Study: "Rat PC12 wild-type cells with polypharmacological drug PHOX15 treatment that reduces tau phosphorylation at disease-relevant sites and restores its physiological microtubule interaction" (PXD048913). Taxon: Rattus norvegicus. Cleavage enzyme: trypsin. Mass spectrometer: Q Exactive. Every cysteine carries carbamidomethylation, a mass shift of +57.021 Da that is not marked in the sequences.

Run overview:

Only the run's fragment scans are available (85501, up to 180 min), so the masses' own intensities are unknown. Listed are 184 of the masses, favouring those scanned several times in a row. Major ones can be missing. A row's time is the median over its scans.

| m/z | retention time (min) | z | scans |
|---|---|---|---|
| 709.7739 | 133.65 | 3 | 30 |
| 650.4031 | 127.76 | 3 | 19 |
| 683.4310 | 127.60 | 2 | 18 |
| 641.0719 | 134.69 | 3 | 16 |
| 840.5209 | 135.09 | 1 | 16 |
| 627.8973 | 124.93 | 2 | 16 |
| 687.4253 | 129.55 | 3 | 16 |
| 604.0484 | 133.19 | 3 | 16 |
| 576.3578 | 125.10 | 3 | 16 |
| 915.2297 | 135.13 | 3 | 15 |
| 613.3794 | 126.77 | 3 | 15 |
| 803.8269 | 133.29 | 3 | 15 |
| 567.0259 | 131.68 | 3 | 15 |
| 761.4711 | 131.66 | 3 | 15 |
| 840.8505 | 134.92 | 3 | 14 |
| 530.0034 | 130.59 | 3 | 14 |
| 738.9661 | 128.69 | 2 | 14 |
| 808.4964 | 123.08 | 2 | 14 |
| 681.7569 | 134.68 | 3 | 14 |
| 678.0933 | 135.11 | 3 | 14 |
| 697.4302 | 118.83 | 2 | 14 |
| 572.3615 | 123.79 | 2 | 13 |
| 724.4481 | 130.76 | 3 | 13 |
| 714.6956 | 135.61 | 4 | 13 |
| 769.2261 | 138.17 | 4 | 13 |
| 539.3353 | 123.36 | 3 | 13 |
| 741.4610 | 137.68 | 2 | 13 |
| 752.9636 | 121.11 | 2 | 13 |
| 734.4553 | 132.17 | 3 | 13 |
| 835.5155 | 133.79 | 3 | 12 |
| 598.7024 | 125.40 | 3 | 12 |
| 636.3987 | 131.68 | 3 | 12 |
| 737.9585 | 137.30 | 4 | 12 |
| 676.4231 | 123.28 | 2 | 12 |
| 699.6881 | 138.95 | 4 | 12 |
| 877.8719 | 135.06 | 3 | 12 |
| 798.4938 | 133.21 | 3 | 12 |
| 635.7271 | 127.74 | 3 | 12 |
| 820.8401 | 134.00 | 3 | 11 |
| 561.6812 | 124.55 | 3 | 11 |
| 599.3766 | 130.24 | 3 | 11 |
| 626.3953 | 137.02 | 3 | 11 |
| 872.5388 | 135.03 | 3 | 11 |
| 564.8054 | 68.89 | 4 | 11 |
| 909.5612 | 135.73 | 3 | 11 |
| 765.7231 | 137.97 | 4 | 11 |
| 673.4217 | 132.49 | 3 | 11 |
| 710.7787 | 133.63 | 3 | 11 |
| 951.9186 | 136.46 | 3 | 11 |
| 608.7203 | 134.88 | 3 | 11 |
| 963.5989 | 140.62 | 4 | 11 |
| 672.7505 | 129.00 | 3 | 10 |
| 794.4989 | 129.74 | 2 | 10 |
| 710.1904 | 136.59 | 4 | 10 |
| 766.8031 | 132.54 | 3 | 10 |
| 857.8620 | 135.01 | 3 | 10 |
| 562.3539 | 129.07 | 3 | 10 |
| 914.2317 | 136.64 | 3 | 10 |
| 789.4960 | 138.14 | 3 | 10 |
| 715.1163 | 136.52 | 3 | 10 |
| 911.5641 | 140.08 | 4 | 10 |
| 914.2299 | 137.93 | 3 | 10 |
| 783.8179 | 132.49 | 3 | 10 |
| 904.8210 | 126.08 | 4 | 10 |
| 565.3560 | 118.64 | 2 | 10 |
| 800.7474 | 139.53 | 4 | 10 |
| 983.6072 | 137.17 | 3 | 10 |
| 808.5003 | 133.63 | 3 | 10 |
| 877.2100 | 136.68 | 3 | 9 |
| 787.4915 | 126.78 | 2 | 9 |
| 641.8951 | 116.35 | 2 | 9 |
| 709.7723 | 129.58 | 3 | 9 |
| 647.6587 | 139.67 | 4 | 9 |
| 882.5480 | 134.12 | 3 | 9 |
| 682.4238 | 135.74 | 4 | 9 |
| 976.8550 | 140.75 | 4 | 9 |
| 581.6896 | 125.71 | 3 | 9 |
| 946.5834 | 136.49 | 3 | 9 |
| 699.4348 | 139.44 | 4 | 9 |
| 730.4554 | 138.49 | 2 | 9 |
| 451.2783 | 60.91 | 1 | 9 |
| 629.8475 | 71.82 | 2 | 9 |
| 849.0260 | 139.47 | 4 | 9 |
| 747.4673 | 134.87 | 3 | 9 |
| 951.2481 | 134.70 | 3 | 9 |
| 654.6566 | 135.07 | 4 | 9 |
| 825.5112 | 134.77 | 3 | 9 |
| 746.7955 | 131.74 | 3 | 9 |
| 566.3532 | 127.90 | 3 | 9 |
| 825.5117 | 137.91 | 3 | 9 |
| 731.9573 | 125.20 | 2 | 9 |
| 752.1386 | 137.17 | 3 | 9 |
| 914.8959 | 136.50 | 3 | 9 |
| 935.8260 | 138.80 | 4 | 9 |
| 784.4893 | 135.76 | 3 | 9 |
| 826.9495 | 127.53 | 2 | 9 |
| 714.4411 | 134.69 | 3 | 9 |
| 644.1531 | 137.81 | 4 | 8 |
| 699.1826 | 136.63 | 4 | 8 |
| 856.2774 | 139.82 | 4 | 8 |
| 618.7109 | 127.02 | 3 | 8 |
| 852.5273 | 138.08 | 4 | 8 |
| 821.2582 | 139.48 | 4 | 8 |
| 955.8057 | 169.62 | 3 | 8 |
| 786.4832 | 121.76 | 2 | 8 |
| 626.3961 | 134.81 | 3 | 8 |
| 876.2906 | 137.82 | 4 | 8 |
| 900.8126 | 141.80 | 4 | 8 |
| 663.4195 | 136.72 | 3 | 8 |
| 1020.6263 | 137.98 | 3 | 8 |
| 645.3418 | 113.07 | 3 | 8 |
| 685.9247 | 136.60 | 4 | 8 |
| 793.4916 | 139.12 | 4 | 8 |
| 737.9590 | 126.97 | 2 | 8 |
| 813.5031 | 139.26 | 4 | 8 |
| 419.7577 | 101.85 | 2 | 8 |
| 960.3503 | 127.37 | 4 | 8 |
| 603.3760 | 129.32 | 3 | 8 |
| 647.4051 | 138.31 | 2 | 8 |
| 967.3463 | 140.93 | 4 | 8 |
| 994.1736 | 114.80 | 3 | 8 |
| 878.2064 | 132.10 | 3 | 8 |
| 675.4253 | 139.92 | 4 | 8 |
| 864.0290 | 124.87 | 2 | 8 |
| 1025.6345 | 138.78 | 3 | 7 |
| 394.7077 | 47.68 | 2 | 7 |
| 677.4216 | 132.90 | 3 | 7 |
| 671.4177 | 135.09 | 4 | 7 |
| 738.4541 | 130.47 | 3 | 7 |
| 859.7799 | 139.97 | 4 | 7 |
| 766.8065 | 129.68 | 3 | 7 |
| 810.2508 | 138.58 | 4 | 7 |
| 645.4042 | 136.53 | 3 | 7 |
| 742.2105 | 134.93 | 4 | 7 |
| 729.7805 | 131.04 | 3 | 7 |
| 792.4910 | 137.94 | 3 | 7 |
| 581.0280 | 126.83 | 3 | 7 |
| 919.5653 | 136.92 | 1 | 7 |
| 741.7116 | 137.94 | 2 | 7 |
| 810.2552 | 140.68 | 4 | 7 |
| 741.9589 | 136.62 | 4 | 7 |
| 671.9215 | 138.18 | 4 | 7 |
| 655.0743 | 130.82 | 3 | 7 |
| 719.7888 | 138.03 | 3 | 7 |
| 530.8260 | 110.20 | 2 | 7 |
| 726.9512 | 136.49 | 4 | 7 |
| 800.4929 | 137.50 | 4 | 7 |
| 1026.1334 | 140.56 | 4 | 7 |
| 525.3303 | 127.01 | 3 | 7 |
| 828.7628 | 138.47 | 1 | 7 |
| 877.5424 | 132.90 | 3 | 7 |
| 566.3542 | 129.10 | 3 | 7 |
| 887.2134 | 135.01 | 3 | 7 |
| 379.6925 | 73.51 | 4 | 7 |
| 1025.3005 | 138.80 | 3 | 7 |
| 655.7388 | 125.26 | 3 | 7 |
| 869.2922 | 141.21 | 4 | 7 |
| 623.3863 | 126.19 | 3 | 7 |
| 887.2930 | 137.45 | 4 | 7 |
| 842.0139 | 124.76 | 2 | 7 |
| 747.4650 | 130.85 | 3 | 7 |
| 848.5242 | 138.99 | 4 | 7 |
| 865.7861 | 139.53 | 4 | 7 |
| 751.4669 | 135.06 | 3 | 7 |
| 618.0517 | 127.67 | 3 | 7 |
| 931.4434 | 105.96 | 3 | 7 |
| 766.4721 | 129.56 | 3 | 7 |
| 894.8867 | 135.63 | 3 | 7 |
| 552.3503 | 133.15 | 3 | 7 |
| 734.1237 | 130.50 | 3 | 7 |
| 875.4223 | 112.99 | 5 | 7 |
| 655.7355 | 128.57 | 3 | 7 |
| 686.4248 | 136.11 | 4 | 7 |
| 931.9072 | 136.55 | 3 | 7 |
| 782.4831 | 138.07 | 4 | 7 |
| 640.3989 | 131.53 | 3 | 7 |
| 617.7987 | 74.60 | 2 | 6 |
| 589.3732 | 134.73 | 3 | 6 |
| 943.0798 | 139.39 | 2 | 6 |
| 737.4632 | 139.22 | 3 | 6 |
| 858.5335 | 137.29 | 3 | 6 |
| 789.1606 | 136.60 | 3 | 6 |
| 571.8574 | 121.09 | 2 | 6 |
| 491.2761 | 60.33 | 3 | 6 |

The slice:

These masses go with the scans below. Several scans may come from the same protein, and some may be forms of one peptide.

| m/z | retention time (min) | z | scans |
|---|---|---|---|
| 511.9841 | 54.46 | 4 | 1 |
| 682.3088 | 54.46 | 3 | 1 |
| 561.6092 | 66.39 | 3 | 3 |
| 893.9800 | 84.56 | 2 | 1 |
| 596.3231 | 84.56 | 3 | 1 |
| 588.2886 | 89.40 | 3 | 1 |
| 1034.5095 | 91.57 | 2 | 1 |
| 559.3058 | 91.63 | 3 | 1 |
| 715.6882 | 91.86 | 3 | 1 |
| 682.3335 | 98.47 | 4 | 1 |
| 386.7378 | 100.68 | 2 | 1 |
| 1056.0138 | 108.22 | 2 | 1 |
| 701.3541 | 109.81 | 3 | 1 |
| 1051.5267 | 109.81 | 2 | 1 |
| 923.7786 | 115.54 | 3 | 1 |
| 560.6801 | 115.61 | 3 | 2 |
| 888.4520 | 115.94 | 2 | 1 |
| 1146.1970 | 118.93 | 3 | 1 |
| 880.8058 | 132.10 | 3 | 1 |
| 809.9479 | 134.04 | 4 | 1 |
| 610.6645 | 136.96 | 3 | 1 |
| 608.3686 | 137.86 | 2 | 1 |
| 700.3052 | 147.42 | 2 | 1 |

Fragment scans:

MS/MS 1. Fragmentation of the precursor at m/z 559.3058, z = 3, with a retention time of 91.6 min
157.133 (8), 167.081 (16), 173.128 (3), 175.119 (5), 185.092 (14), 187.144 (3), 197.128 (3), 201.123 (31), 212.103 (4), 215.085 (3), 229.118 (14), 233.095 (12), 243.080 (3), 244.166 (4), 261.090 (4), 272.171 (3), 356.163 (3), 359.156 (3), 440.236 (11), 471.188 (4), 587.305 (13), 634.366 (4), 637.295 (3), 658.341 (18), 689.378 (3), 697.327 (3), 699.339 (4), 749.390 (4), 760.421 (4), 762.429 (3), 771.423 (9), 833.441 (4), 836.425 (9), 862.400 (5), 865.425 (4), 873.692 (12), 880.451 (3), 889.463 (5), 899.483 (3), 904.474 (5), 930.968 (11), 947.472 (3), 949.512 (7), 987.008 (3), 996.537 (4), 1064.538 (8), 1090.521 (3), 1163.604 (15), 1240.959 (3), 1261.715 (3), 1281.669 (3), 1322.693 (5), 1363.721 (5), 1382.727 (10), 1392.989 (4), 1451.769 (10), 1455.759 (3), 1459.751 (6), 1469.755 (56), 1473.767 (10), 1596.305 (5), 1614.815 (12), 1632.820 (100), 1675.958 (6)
Assigned peaks:
y10: 1163.604
y13-H2O: 1473.767
y7: 836.425
a2: 157.133
y9: 1064.538
y8: 949.512
y12: 1363.721
y1: 175.119
y5: 634.366
y6: 749.390
y2: 272.171
Candidate: AIQTVVDLSDAYKPR, probability 0.90

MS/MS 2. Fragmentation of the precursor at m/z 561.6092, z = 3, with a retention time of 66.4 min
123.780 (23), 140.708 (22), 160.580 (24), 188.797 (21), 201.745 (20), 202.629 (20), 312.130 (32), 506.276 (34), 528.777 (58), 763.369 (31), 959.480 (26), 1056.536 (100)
Assigned peaks:
y10: 1056.536
y10(2+): 528.777
y4: 506.276
int. SSH: 312.130
y7: 763.369
y9: 959.480
Candidate: SDISSHPPVEGAYAPR, probability 0.90

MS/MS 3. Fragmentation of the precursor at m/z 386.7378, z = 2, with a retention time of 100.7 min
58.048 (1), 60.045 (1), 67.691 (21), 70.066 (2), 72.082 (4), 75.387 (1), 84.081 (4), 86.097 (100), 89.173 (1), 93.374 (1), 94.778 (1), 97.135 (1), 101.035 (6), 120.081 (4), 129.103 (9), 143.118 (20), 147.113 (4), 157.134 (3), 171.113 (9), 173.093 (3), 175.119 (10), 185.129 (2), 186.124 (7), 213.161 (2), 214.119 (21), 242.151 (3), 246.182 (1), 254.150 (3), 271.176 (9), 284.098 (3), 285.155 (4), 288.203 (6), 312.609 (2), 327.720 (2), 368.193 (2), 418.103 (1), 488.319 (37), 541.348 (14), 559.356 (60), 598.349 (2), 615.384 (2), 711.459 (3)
Assigned peaks:
immonium L/I: 86.097
y5: 559.356
y4: 488.319
b2: 214.119
y5-H2O: 541.348
y1: 175.119
y2-NH3: 271.176
a2: 186.124
b1: 101.035
y2: 288.203
b3: 285.155
immonium V: 72.082
int. LA-CO: 157.134
int. AT: 173.093
b4-H2O: 368.193
y6-H2O(2+): 327.720
int. VI: 213.161
int. LA: 185.129
Candidate: (+43.01)-GLATVIR, probability 0.85 / something else, probability 0.15

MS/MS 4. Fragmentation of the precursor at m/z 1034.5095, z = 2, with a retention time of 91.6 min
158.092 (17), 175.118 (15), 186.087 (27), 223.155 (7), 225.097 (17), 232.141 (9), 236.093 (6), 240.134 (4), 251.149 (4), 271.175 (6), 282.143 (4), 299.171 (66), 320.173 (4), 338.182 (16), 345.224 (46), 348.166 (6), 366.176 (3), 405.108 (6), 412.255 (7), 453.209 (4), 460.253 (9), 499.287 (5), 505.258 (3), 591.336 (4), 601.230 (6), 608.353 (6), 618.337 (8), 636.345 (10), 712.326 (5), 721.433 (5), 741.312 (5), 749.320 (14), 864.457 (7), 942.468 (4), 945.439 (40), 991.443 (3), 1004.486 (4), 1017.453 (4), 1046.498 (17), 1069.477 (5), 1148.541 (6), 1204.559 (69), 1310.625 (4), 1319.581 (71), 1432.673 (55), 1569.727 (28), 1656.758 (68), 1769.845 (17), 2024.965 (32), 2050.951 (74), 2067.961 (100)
Assigned peaks:
y12: 1319.581
y11: 1204.559
y15: 1656.758
b3: 299.171
y13: 1432.673
y3: 345.224
y8: 945.439
y14: 1569.727
b2: 186.087
a2: 158.092
int. SH: 225.097
y16: 1769.845
y9: 1046.498
int. ISH: 338.182
y1: 175.118
y6: 749.320
b6: 636.345
y4: 460.253
y2: 232.141
b6-H2O: 618.337
b8: 864.457
b4: 412.255
int. HL-CO: 223.155
int. CED: 405.108
a3: 271.175
int. PVCED: 601.230
a6: 608.353
b5: 499.287
int. ISH-H2O: 320.173
b3-NH3: 282.143
int. SHLD: 453.209
int. HL: 251.149
int. HLD: 366.176
Candidate: NALISHLDGTTPVCEDIGR, probability 0.99

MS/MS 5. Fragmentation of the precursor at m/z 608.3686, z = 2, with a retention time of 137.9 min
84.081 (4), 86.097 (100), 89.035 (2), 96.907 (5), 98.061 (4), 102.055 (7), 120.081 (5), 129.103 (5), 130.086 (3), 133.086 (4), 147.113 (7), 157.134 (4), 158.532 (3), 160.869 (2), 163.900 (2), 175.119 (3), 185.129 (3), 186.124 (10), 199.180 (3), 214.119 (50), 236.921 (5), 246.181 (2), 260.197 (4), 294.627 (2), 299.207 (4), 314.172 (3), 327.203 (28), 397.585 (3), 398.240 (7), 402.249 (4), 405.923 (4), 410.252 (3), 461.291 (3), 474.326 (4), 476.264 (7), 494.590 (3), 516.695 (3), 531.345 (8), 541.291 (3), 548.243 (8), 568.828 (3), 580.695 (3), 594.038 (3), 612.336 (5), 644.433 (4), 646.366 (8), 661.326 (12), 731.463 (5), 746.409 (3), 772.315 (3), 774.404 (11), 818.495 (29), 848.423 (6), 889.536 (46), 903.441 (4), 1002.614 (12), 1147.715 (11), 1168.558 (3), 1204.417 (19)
Assigned peaks:
immonium L/I: 86.097
b2: 214.119
y9: 889.536
y8: 818.495
b3: 327.203
y10: 1002.614
a2: 186.124
y5: 531.345
y1: 147.113
b4: 398.240
y7: 731.463
y1-H2O: 129.103
y2: 260.197
immonium K-NH3: 84.081
y6: 644.433
int. IA-CO: 157.134
a3: 299.207
y4: 474.326
y1-NH3: 130.086
int. IA: 185.129
Candidate: (+43.01)-GIIASSIGTILK, probability 0.85 / something else, probability 0.15

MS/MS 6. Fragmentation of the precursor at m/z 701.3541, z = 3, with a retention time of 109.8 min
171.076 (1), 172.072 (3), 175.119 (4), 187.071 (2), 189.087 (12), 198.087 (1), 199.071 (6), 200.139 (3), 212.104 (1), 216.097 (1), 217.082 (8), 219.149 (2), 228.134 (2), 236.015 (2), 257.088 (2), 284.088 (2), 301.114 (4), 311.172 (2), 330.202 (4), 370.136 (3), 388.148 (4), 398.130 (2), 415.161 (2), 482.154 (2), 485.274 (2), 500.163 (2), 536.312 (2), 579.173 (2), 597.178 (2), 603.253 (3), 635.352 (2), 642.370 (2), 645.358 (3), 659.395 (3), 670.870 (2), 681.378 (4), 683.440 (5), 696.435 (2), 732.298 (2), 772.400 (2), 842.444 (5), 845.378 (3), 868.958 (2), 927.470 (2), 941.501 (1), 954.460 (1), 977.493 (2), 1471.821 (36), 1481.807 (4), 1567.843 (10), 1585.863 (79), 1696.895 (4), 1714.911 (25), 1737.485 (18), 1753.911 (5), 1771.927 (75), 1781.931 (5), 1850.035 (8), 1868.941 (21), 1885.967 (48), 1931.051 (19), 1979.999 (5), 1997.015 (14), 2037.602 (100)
Assigned peaks:
y15: 1585.863
y17: 1771.927
y18: 1885.967
y14: 1471.821
y16: 1714.911
y18-NH3: 1868.941
a2: 189.087
y15-H2O: 1567.843
b2: 217.082
b2-H2O: 199.071
y8-NH3: 842.444
y17-H2O: 1753.911
y1: 175.119
y16-H2O: 1696.895
b4: 388.148
y6(2+): 330.202
int. NGE: 301.114
b4-H2O: 370.136
y6: 659.395
int. NG: 172.072
int. NI-CO: 200.139
y13-H2O(2+): 670.870
int. GE: 187.071
y12-H2O(2+): 635.352
y10(2+): 536.312
int. NI: 228.134
y6-NH3: 642.370
b5-NH3: 500.163
int. TN: 216.097
int. TN-H2O: 198.087
Candidate: DTNGENIAESLVAEGLASRR, probability 0.90

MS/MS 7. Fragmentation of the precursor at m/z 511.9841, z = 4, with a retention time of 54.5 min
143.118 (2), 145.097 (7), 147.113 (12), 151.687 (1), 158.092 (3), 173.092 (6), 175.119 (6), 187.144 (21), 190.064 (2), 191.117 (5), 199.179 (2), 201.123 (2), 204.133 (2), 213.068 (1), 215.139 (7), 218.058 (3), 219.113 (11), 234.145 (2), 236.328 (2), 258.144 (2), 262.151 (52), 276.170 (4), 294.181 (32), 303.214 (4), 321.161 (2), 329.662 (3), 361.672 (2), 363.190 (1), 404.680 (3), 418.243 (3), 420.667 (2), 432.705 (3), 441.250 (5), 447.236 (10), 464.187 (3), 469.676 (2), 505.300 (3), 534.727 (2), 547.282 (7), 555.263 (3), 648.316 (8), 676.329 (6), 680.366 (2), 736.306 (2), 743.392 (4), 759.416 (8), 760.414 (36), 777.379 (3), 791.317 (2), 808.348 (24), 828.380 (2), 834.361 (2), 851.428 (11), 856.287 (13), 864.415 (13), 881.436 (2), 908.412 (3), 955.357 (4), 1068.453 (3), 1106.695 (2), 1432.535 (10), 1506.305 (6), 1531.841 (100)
Assigned peaks:
y7: 864.415
b7: 856.287
y1: 147.113
y4: 547.282
y5: 676.329
b8: 955.357
y2: 303.214
b9: 1068.453
y3: 418.243
y5-H2O(2+): 329.662
y6: 777.379
b2: 218.058
y7(2+): 432.705
b9(2+): 534.727
b8-NH3(2+): 469.676
a2: 190.064
Candidate: CGQEEHDVLLSTEEDRK, probability 0.99

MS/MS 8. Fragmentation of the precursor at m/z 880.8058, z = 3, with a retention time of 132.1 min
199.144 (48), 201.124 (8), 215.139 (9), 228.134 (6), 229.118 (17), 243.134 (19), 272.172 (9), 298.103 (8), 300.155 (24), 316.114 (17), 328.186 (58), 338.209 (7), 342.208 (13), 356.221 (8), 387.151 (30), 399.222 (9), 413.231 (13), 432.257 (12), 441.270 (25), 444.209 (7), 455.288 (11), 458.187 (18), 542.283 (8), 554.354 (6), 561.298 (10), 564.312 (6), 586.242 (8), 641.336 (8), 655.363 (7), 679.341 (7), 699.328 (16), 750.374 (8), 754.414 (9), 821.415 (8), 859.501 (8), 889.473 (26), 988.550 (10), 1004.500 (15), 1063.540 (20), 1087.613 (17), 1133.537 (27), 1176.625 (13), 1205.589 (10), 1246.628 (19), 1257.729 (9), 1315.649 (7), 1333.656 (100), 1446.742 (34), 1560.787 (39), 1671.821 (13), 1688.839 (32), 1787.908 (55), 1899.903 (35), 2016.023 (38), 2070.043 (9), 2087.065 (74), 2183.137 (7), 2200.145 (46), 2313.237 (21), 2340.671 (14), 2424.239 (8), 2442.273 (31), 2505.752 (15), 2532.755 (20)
Assigned peaks:
y11: 1333.656
y18: 2087.065
b3: 328.186
y15: 1787.908
b2: 199.144
y19: 2200.145
y13: 1560.787
y17: 2016.023
y12: 1446.742
y14: 1688.839
y21: 2442.273
y9: 1133.537
y7: 889.473
b4: 441.270
int. LAD: 300.155
y20: 2313.237
int. EL: 243.134
y10: 1246.628
int. VE: 229.118
y8: 1004.500
y14-NH3: 1671.821
y3: 432.257
int. VELL: 455.288
y4: 561.298
int. ADIV: 399.222
y18-NH3: 2070.043
int. EL-CO: 215.139
y21-H2O: 2424.239
int. IS: 201.124
int. DSQI: 444.209
y11-H2O: 1315.649
b5: 554.354
int. VQ: 228.134
Candidate: VVELLADIVQNISLEDSQIEKER, probability 0.99

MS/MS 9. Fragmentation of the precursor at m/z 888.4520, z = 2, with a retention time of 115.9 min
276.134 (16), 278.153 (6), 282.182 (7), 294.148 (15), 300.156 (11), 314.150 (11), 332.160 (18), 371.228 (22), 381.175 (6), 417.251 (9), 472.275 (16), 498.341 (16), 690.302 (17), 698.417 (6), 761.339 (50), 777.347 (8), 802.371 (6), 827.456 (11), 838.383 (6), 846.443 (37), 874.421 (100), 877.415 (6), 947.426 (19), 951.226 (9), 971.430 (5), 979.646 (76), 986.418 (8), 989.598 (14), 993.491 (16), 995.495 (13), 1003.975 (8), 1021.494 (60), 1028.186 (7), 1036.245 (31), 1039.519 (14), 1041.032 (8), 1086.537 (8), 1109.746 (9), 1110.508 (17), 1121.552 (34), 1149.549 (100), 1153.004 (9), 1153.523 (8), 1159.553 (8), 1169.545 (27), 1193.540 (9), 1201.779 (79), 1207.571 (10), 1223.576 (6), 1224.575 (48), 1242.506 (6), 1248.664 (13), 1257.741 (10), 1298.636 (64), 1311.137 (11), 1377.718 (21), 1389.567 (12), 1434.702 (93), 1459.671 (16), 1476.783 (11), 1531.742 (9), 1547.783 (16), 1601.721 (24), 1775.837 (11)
Assigned peaks:
y12: 1434.702
y10: 1224.575
y13: 1547.783
y8: 995.495
Candidate: LDLPINDCSNNLLFK, probability 0.90
Probably co-isolated: FRCPEALFQPSFLGMESCGIHETTFNSIM(+15.99)K/4 at m/z 888.41, with y2 294.148, b5 690.302, b6 761.339, b7 874.421, b8 1021.494, b9 1149.549, y10 1223.576

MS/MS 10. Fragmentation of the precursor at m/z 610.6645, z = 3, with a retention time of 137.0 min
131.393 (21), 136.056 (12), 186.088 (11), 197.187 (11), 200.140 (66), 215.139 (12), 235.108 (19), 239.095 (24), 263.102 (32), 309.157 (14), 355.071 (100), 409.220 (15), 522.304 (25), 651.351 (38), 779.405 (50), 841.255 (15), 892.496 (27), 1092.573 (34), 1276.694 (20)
Assigned peaks:
a2: 200.140
y6: 779.405
y5: 651.351
y9: 1092.573
y7: 892.496
y4: 522.304
y11: 1276.694
int. FS: 235.108
y3: 409.220
int. TL: 215.139
Candidate: NLPAGTLAAELQEIFSR, probability 0.90

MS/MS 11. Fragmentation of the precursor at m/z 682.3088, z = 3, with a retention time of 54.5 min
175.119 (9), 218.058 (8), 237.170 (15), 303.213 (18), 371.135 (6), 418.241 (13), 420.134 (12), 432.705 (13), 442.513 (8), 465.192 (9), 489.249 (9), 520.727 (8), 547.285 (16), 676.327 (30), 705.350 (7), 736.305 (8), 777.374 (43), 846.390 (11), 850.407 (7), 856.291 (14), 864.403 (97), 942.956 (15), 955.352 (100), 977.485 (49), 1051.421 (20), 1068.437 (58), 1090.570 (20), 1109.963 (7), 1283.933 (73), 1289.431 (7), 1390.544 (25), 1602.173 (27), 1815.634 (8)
Same neutral mass as scan 7, at another charge and at about the same time. The peaks in common include that scan's b9, y2, y3, y4, y5, y6, y7 and y7(2+).
Assigned peaks:
b8: 955.352
y7: 864.403
b9: 1068.437
y8: 977.485
y6: 777.374
y5: 676.327
y9: 1090.570
b9-NH3: 1051.421
y2: 303.213
y4: 547.285
y16(2+): 942.956
b7: 856.291
y3: 418.241
y7(2+): 432.705
b7-NH3(2+): 420.134
y7-H2O: 846.390
y8(2+): 489.249
b2: 218.058
y14(2+): 850.407
b6(2+): 371.135
Candidate: CGQEEHDVLLSTEEDRK, probability 0.90

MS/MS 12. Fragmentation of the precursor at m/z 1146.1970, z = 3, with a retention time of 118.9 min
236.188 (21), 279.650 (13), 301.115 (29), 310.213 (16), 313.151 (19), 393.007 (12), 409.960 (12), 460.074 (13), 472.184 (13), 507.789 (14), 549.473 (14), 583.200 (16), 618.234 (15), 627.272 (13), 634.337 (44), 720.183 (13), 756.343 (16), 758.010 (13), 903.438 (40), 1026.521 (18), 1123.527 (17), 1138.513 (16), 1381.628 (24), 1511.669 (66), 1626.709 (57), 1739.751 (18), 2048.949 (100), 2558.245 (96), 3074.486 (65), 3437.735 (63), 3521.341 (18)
Assigned peaks:
y14: 1511.669
y15: 1626.709
y6: 634.337
y9: 903.438
b3: 301.115
int. PNT: 313.151
y14(2+): 756.343
int. VPL: 310.213
b6: 618.234
Candidate: DANSTEFDPNTPVPLVIDMPEHNPGDLGGTMR, probability 0.90

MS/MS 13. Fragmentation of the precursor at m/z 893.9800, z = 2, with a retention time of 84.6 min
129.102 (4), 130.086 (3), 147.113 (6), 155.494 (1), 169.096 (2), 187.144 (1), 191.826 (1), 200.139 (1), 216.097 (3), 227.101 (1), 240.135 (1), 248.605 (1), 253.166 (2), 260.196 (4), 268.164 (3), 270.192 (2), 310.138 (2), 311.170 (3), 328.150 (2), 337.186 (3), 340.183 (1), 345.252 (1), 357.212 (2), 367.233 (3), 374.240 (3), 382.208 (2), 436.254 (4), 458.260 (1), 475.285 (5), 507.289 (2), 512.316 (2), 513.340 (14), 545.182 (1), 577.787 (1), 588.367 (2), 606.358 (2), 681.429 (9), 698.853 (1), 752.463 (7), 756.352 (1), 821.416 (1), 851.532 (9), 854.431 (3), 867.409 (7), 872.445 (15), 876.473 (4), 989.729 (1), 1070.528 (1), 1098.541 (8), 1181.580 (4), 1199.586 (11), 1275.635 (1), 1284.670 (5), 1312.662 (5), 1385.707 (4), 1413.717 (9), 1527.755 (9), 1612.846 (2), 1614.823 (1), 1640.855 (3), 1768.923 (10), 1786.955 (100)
Assigned peaks:
p: 1786.955
b8: 872.445
b11: 1199.586
b13: 1413.717
b14: 1527.755
b10: 1098.541
y1: 147.113
a12: 1284.670
b12: 1312.662
y4: 475.285
y2: 260.196
b11-H2O: 1181.580
y1-H2O: 129.102
y3: 374.240
y1-NH3: 130.086
b15: 1640.855
b8-H2O: 854.431
y3-NH3: 357.212
b2-NH3: 253.166
a15: 1612.846
b2: 270.192
int. PET-H2O: 310.138
int. PET: 328.150
y5: 588.367
b4: 512.316
y8(2+): 458.260
b13-NH3(2+): 698.853
y12: 1275.635
Candidate: LRLESEGSPETLTNLK, probability 0.99

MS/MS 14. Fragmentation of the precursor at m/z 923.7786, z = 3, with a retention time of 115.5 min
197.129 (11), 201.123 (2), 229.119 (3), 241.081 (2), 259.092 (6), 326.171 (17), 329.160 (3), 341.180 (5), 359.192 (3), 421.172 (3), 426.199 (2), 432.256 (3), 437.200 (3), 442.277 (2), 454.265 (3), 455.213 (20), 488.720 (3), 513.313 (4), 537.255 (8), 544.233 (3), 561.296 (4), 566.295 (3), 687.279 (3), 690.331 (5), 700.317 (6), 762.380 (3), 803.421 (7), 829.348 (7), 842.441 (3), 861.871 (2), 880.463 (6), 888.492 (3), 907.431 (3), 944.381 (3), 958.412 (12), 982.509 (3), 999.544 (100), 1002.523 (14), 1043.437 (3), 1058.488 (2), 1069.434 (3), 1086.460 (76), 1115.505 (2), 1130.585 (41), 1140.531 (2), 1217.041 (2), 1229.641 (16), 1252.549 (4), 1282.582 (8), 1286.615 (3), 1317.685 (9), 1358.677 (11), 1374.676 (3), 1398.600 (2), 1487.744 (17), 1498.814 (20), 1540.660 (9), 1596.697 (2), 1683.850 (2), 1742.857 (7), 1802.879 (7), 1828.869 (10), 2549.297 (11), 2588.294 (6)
Assigned peaks:
y8: 999.544
b8: 1086.460
y9: 1130.585
int. PVEE: 455.213
int. PVE: 326.171
y12: 1487.744
y10: 1229.641
b7: 958.412
y11: 1358.677
int. PV: 197.129
b12: 1540.660
b4: 537.255
b10: 1282.582
b6: 829.348
y6: 803.421
b5: 700.317
int. EE: 259.092
y5: 690.331
y4: 561.296
y8-NH3: 982.509
y14(2+): 842.441
b2: 329.160
y3: 432.256
int. VE: 229.119
b8-NH3: 1069.434
int. VE-CO: 201.123
int. EE-H2O: 241.081
y14: 1683.850
Candidate: (+43.01)-VWAHYEEQPVEEVMPVLEEKER, probability 0.85 / something else, probability 0.15

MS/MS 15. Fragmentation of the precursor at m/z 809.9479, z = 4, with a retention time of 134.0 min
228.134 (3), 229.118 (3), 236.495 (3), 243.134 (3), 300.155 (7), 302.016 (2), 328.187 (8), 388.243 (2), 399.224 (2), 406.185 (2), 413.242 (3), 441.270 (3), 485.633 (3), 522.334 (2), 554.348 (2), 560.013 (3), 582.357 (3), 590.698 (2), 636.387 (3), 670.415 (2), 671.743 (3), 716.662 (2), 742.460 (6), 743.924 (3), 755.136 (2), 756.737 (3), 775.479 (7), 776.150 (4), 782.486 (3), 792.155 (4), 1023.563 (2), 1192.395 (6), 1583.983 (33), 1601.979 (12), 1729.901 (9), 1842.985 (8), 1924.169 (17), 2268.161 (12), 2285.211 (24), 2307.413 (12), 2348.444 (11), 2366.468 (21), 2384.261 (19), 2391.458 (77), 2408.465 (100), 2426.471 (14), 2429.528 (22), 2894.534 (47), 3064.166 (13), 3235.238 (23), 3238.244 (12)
Relative to scan 8, the neutral mass is about 596.37 Da heavier. Shared peaks include scan 8's b3, b4 and b5. Moved by the same mass: that scan's y9 to 1729.901 (y14 here), y10 to 1842.985 (y15 here), y14 to 2285.211 (y19 here), y15 to 2384.261 (y20 here).
Assigned peaks:
y19: 2285.211
y20: 2384.261
y19-NH3: 2268.161
y14: 1729.901
y15: 1842.985
b3: 328.187
b4: 441.270
b5: 554.348
Candidate: VVELLADIVQNISLEDSQIEKERDVILR, probability 0.90

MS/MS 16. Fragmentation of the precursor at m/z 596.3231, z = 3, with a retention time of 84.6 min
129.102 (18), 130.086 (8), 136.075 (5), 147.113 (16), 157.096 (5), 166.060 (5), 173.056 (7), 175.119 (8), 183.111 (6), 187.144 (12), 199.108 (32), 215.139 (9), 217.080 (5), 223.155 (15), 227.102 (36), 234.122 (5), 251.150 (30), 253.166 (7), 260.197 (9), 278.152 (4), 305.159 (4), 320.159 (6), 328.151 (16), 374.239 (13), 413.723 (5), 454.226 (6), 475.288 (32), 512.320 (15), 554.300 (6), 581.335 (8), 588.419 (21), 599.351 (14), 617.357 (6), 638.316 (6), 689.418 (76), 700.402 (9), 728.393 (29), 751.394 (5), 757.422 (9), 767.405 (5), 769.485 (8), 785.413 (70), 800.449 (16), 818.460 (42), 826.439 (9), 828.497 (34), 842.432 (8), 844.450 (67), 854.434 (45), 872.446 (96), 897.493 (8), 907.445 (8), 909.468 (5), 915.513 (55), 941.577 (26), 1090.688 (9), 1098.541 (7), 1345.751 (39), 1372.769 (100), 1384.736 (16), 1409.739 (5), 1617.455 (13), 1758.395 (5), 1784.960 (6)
The same neutral mass as scan 13, in a different charge state and at about the same time. Shared peaks include scan 13's b4, b8, b10, y1, y2, y3 and y4.
Assigned peaks:
b8: 872.446
y6: 689.418
b7: 785.413
a8: 844.450
y8: 915.513
b8-H2O: 854.434
y7: 818.460
int. PE: 227.102
int. PE-CO: 199.108
y4: 475.288
b6: 728.393
y1-H2O: 129.102
y7-H2O: 800.449
int. PET: 328.151
y1: 147.113
b4: 512.320
b5: 599.351
y3: 374.239
int. TL-CO: 187.144
int. TL: 215.139
a6: 700.402
y2: 260.197
a7: 757.422
y1-NH3: 130.086
b5-H2O: 581.335
b2-NH3: 253.166
b10: 1098.541
int. ES: 217.080
b7-H2O: 767.405
Candidate: LRLESEGSPETLTNLK, probability 0.99

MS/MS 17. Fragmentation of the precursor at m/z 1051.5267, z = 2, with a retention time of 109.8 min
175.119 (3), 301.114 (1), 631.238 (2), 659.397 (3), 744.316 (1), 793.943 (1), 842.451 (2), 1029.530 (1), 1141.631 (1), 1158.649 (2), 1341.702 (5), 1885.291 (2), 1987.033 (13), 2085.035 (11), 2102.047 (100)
Assigned peaks:
p: 2102.047
y19: 1987.033
y13-NH3: 1341.702
y1: 175.119
y6: 659.397
y11: 1158.649
b6: 631.238
y8-NH3: 842.451
y11-NH3: 1141.631
b7: 744.316
int. NGE: 301.114
Candidate: DTNGENIAESLVAEGLASRR, probability 0.90

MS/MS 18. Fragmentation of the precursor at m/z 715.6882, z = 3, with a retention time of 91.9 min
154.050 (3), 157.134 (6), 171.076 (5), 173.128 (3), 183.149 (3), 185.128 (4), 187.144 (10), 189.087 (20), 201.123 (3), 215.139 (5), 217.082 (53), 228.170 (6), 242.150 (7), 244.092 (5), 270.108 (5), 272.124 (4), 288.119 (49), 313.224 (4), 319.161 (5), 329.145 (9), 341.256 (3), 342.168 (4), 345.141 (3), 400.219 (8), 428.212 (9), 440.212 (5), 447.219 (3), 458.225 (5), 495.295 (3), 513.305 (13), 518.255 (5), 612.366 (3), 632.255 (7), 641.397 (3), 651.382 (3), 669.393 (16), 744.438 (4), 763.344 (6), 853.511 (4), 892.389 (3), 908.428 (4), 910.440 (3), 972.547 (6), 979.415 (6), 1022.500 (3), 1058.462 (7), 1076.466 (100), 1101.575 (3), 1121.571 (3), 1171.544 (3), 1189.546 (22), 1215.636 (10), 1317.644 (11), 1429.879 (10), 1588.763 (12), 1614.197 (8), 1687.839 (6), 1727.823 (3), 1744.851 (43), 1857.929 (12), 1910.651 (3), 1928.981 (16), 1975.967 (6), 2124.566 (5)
Assigned peaks:
y10: 1076.466
b2: 217.082
b3: 288.119
y17: 1744.851
y11: 1189.546
a2: 189.087
y19: 1928.981
y18: 1857.929
y15: 1588.763
y12: 1317.644
int. GVGD: 329.145
int. GDVK: 400.219
int. ALG: 242.150
y10-H2O: 1058.462
int. AL-CO: 157.134
y7: 763.344
y9: 979.415
y16: 1687.839
int. VK: 228.170
b3-H2O: 270.108
y5: 518.255
b5-H2O: 440.212
y3: 319.161
b5: 458.225
int. AL: 185.128
int. VGD: 272.124
y4: 447.219
y17-NH3: 1727.823
y8: 892.389
int. VKL: 341.256
y11-H2O: 1171.544
Candidate: SEALGVGDVKLPSEMNAQGDK, probability 0.99

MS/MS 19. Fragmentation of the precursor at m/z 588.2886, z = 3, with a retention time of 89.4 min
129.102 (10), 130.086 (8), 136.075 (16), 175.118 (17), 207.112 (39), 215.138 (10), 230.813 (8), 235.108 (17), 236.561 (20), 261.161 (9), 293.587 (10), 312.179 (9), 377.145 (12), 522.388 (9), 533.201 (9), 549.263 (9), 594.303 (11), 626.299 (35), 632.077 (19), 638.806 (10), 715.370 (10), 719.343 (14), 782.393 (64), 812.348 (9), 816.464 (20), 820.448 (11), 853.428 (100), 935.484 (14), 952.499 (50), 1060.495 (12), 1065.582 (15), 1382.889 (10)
Assigned peaks:
y8: 853.428
y7: 782.393
y9: 952.499
a2: 207.112
y5: 626.299
y1: 175.118
b2: 235.108
y10: 1065.582
int. GGDF: 377.145
int. FL: 261.161
y2: 312.179
b6-H2O: 533.201
Candidate: FSSGGDFLVAGVGQEHR, probability 0.99

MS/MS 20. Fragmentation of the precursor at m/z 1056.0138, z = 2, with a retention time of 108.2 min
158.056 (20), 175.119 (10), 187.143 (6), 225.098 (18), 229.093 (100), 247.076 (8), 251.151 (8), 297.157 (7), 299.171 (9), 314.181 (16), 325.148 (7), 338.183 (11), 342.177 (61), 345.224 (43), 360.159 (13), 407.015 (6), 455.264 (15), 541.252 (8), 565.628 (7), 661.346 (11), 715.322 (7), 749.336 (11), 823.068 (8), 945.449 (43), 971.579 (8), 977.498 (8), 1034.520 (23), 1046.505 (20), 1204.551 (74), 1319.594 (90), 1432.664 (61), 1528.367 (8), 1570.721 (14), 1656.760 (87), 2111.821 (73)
Relative to scan 4, the neutral mass is about 43.01 Da heavier. Recurring here: that scan's y3, y6, y8, y9, y11, y12, y13 and y15. Moved by the same mass: that scan's b2 to 229.093, b3 to 342.177, b4 to 455.264.
Assigned peaks:
b2: 229.093
y12: 1319.594
y15: 1656.760
y11: 1204.551
b3: 342.177
y13: 1432.664
y8: 945.449
y3: 345.224
b1: 158.056
y9: 1046.505
int. SH: 225.098
a3: 314.181
b4: 455.264
int. ISH: 338.183
y6: 749.336
b6-H2O: 661.346
y1: 175.119
y18(2+): 977.498
int. HL: 251.151
b3-NH3: 325.148
Candidate: (+43.01)-NALISHLDGTTPVCEDIGR, probability 0.90

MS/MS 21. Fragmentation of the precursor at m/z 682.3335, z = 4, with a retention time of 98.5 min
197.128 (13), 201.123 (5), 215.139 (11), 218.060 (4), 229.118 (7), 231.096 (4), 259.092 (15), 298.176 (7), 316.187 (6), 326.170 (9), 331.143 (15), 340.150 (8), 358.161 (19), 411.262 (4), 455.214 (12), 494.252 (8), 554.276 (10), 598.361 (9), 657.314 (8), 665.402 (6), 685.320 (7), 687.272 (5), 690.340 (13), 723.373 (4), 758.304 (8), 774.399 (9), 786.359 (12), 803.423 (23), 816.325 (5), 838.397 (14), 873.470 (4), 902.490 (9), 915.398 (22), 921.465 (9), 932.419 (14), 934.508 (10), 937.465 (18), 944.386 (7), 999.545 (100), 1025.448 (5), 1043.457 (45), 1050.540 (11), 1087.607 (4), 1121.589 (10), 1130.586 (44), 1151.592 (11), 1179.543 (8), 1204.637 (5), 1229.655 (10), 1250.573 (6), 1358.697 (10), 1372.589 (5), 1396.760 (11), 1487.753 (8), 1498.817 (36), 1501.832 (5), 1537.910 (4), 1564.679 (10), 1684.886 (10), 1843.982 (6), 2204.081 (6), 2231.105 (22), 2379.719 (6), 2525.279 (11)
Compared with scan 14, the neutral mass is about 43.01 Da lighter. Shared peaks include that scan's y5, y6, y8, y9, y10 and y11. Moved by the same mass: scan 14's b4 to 494.252, b5 to 657.314, b7 to 915.398, b8 to 1043.457.
Assigned peaks:
y8: 999.545
b8: 1043.457
y9: 1130.586
y6: 803.423
b7: 915.398
int. VEE: 358.161
int. EE: 259.092
y5: 690.340
int. PV: 197.128
b6: 786.359
int. PVEE: 455.214
y10: 1229.655
y11: 1358.697
int. PVE: 326.170
y7: 902.490
int. VEE-H2O: 340.150
b4: 494.252
b5: 657.314
int. PVEEVM: 685.320
int. VE: 229.118
int. VE-CO: 201.123
b8-H2O: 1025.448
int. EE-CO: 231.096
Candidate: VWAHYEEQPVEEVMPVLEEKER, probability 0.99

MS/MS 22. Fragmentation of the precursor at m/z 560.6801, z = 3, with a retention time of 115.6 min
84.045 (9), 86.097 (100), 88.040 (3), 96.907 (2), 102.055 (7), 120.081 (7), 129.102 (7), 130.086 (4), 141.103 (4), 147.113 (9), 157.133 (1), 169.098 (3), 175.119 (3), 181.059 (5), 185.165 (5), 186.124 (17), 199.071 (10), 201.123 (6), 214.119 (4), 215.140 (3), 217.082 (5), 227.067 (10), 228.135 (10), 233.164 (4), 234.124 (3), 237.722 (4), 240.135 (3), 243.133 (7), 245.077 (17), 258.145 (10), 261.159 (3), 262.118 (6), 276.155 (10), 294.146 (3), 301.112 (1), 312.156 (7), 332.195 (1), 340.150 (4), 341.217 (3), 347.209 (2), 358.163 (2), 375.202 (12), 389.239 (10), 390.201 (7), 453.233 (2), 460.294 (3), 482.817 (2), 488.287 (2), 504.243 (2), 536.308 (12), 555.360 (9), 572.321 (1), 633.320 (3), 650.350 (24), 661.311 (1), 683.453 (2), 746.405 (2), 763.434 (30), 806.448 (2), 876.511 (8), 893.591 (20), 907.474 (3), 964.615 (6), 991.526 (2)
Assigned peaks:
immonium L/I: 86.097
y8: 893.591
a2: 186.124
immonium E-H2O: 84.045
y5: 555.360
int. LEF: 390.201
immonium F: 120.081
immonium E: 102.055
y9: 964.615
b2: 214.119
y1: 175.119
y9(2+): 482.817
y6: 683.453
int. FLA: 332.195
Candidate: NVLEFLAPLKPVAIR, probability 0.90
Probably co-isolated: EDILNFLEK/2 at m/z 560.80, with y1 147.113, b2 245.077, y2 276.155, b3 358.163, y3 389.239, y4 536.308, y5 650.350, y6 763.434, y7 876.511

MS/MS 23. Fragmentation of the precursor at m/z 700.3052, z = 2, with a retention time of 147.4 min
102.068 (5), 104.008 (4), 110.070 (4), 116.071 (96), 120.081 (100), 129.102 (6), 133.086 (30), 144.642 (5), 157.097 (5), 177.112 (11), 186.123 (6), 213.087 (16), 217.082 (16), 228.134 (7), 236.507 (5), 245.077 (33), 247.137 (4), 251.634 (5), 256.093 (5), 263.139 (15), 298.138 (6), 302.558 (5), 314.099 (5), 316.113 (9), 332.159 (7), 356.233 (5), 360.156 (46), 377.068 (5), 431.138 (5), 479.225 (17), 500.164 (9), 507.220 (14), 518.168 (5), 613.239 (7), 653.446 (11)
Assigned peaks:
immonium F: 120.081
y1: 116.071
int. FPD: 360.156
b2: 245.077
int. PD: 213.087
a2: 217.082
y2: 263.139
y4-H2O: 507.220
b5-H2O: 500.164
b3: 316.113
b6-H2O: 613.239
b4: 431.138
b5: 518.168
Candidate: DEADSIFPDFFP, probability 0.99

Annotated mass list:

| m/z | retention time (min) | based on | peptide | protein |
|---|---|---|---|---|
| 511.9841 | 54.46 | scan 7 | CGQEEHDVLLSTEEDRK | Tes |
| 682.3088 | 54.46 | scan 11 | CGQEEHDVLLSTEEDRK | Tes |
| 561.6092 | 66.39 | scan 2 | SDISSHPPVEGAYAPR | Snd1 |
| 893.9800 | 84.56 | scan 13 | LRLESEGSPETLTNLK | Hacd3 |
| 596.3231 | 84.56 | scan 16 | LRLESEGSPETLTNLK | Hacd3 |
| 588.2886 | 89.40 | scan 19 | FSSGGDFLVAGVGQEHR | Rrp9 |
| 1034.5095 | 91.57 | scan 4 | NALISHLDGTTPVCEDIGR | Uqcrc1 |
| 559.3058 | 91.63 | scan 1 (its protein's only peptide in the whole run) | AIQTVVDLSDAYKPR | Ccdc93 (rests on one peptide) |
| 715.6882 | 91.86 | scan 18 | SEALGVGDVKLPSEMNAQGDK | Tes |
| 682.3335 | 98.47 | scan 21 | VWAHYEEQPVEEVMPVLEEKER | Snd1 |
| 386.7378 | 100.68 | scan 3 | (+43.01)-GLATVIR | Snd1 |
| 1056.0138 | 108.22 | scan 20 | (+43.01)-NALISHLDGTTPVCEDIGR | Uqcrc1 |
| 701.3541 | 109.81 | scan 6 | DTNGENIAESLVAEGLASRR | Snd1 |
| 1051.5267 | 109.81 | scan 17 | DTNGENIAESLVAEGLASRR | Snd1 |
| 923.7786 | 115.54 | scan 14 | (+43.01)-VWAHYEEQPVEEVMPVLEEKER | Snd1 |
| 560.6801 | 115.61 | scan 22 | NVLEFLAPLKPVAIR | Rbm19 |
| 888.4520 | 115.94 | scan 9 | LDLPINDCSNNLLFK | Ctps2 |
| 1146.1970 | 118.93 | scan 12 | DANSTEFDPNTPVPLVIDMPEHNPGDLGGTMR | Ctps2 |
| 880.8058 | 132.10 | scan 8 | VVELLADIVQNISLEDSQIEKER | Uqcrc1 |
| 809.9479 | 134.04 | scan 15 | VVELLADIVQNISLEDSQIEKERDVILR | Uqcrc1 |
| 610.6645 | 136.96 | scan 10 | NLPAGTLAAELQEIFSR | Rbm19 |
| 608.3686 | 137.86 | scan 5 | (+43.01)-GIIASSIGTILK | Ctps2 |
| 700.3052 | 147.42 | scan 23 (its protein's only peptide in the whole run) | DEADSIFPDFFP | Sohlh1 (rests on one peptide) |

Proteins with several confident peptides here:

- Scans 2, 3, 6, 14, 17 and 21: 4 peptides of Staphylococcal nuclease domain-containing protein 1 (Snd1, Q66X93). These scans cover residues 116-135, 457-463, 656-677 and 715-730 of its 909 residues.
- Scans 4, 8, 15 and 20: 3 peptides of Cytochrome b-c1 complex subunit 1, mitochondrial (Uqcrc1, Q68FY0). These scans cover residues 143-170 and 397-415 of its 480 residues.
- Scans 5, 9 and 12: 3 peptides of CTP synthase 2 (Ctps2, Q5U2N0). These scans cover residues 17-28, 270-284 and 418-449 of its 586 residues.
- Scans 7, 11 and 18: 2 peptides of Testin (Tes, Q2LAP6). These scans cover residues 46-62 and 184-204 of its 419 residues.
- Scans 10 and 22: 2 peptides of RNA binding motif protein 19 (Rbm19, A0ABK0LLW4). These scans cover residues 363-377 and 646-662 of its 1009 residues.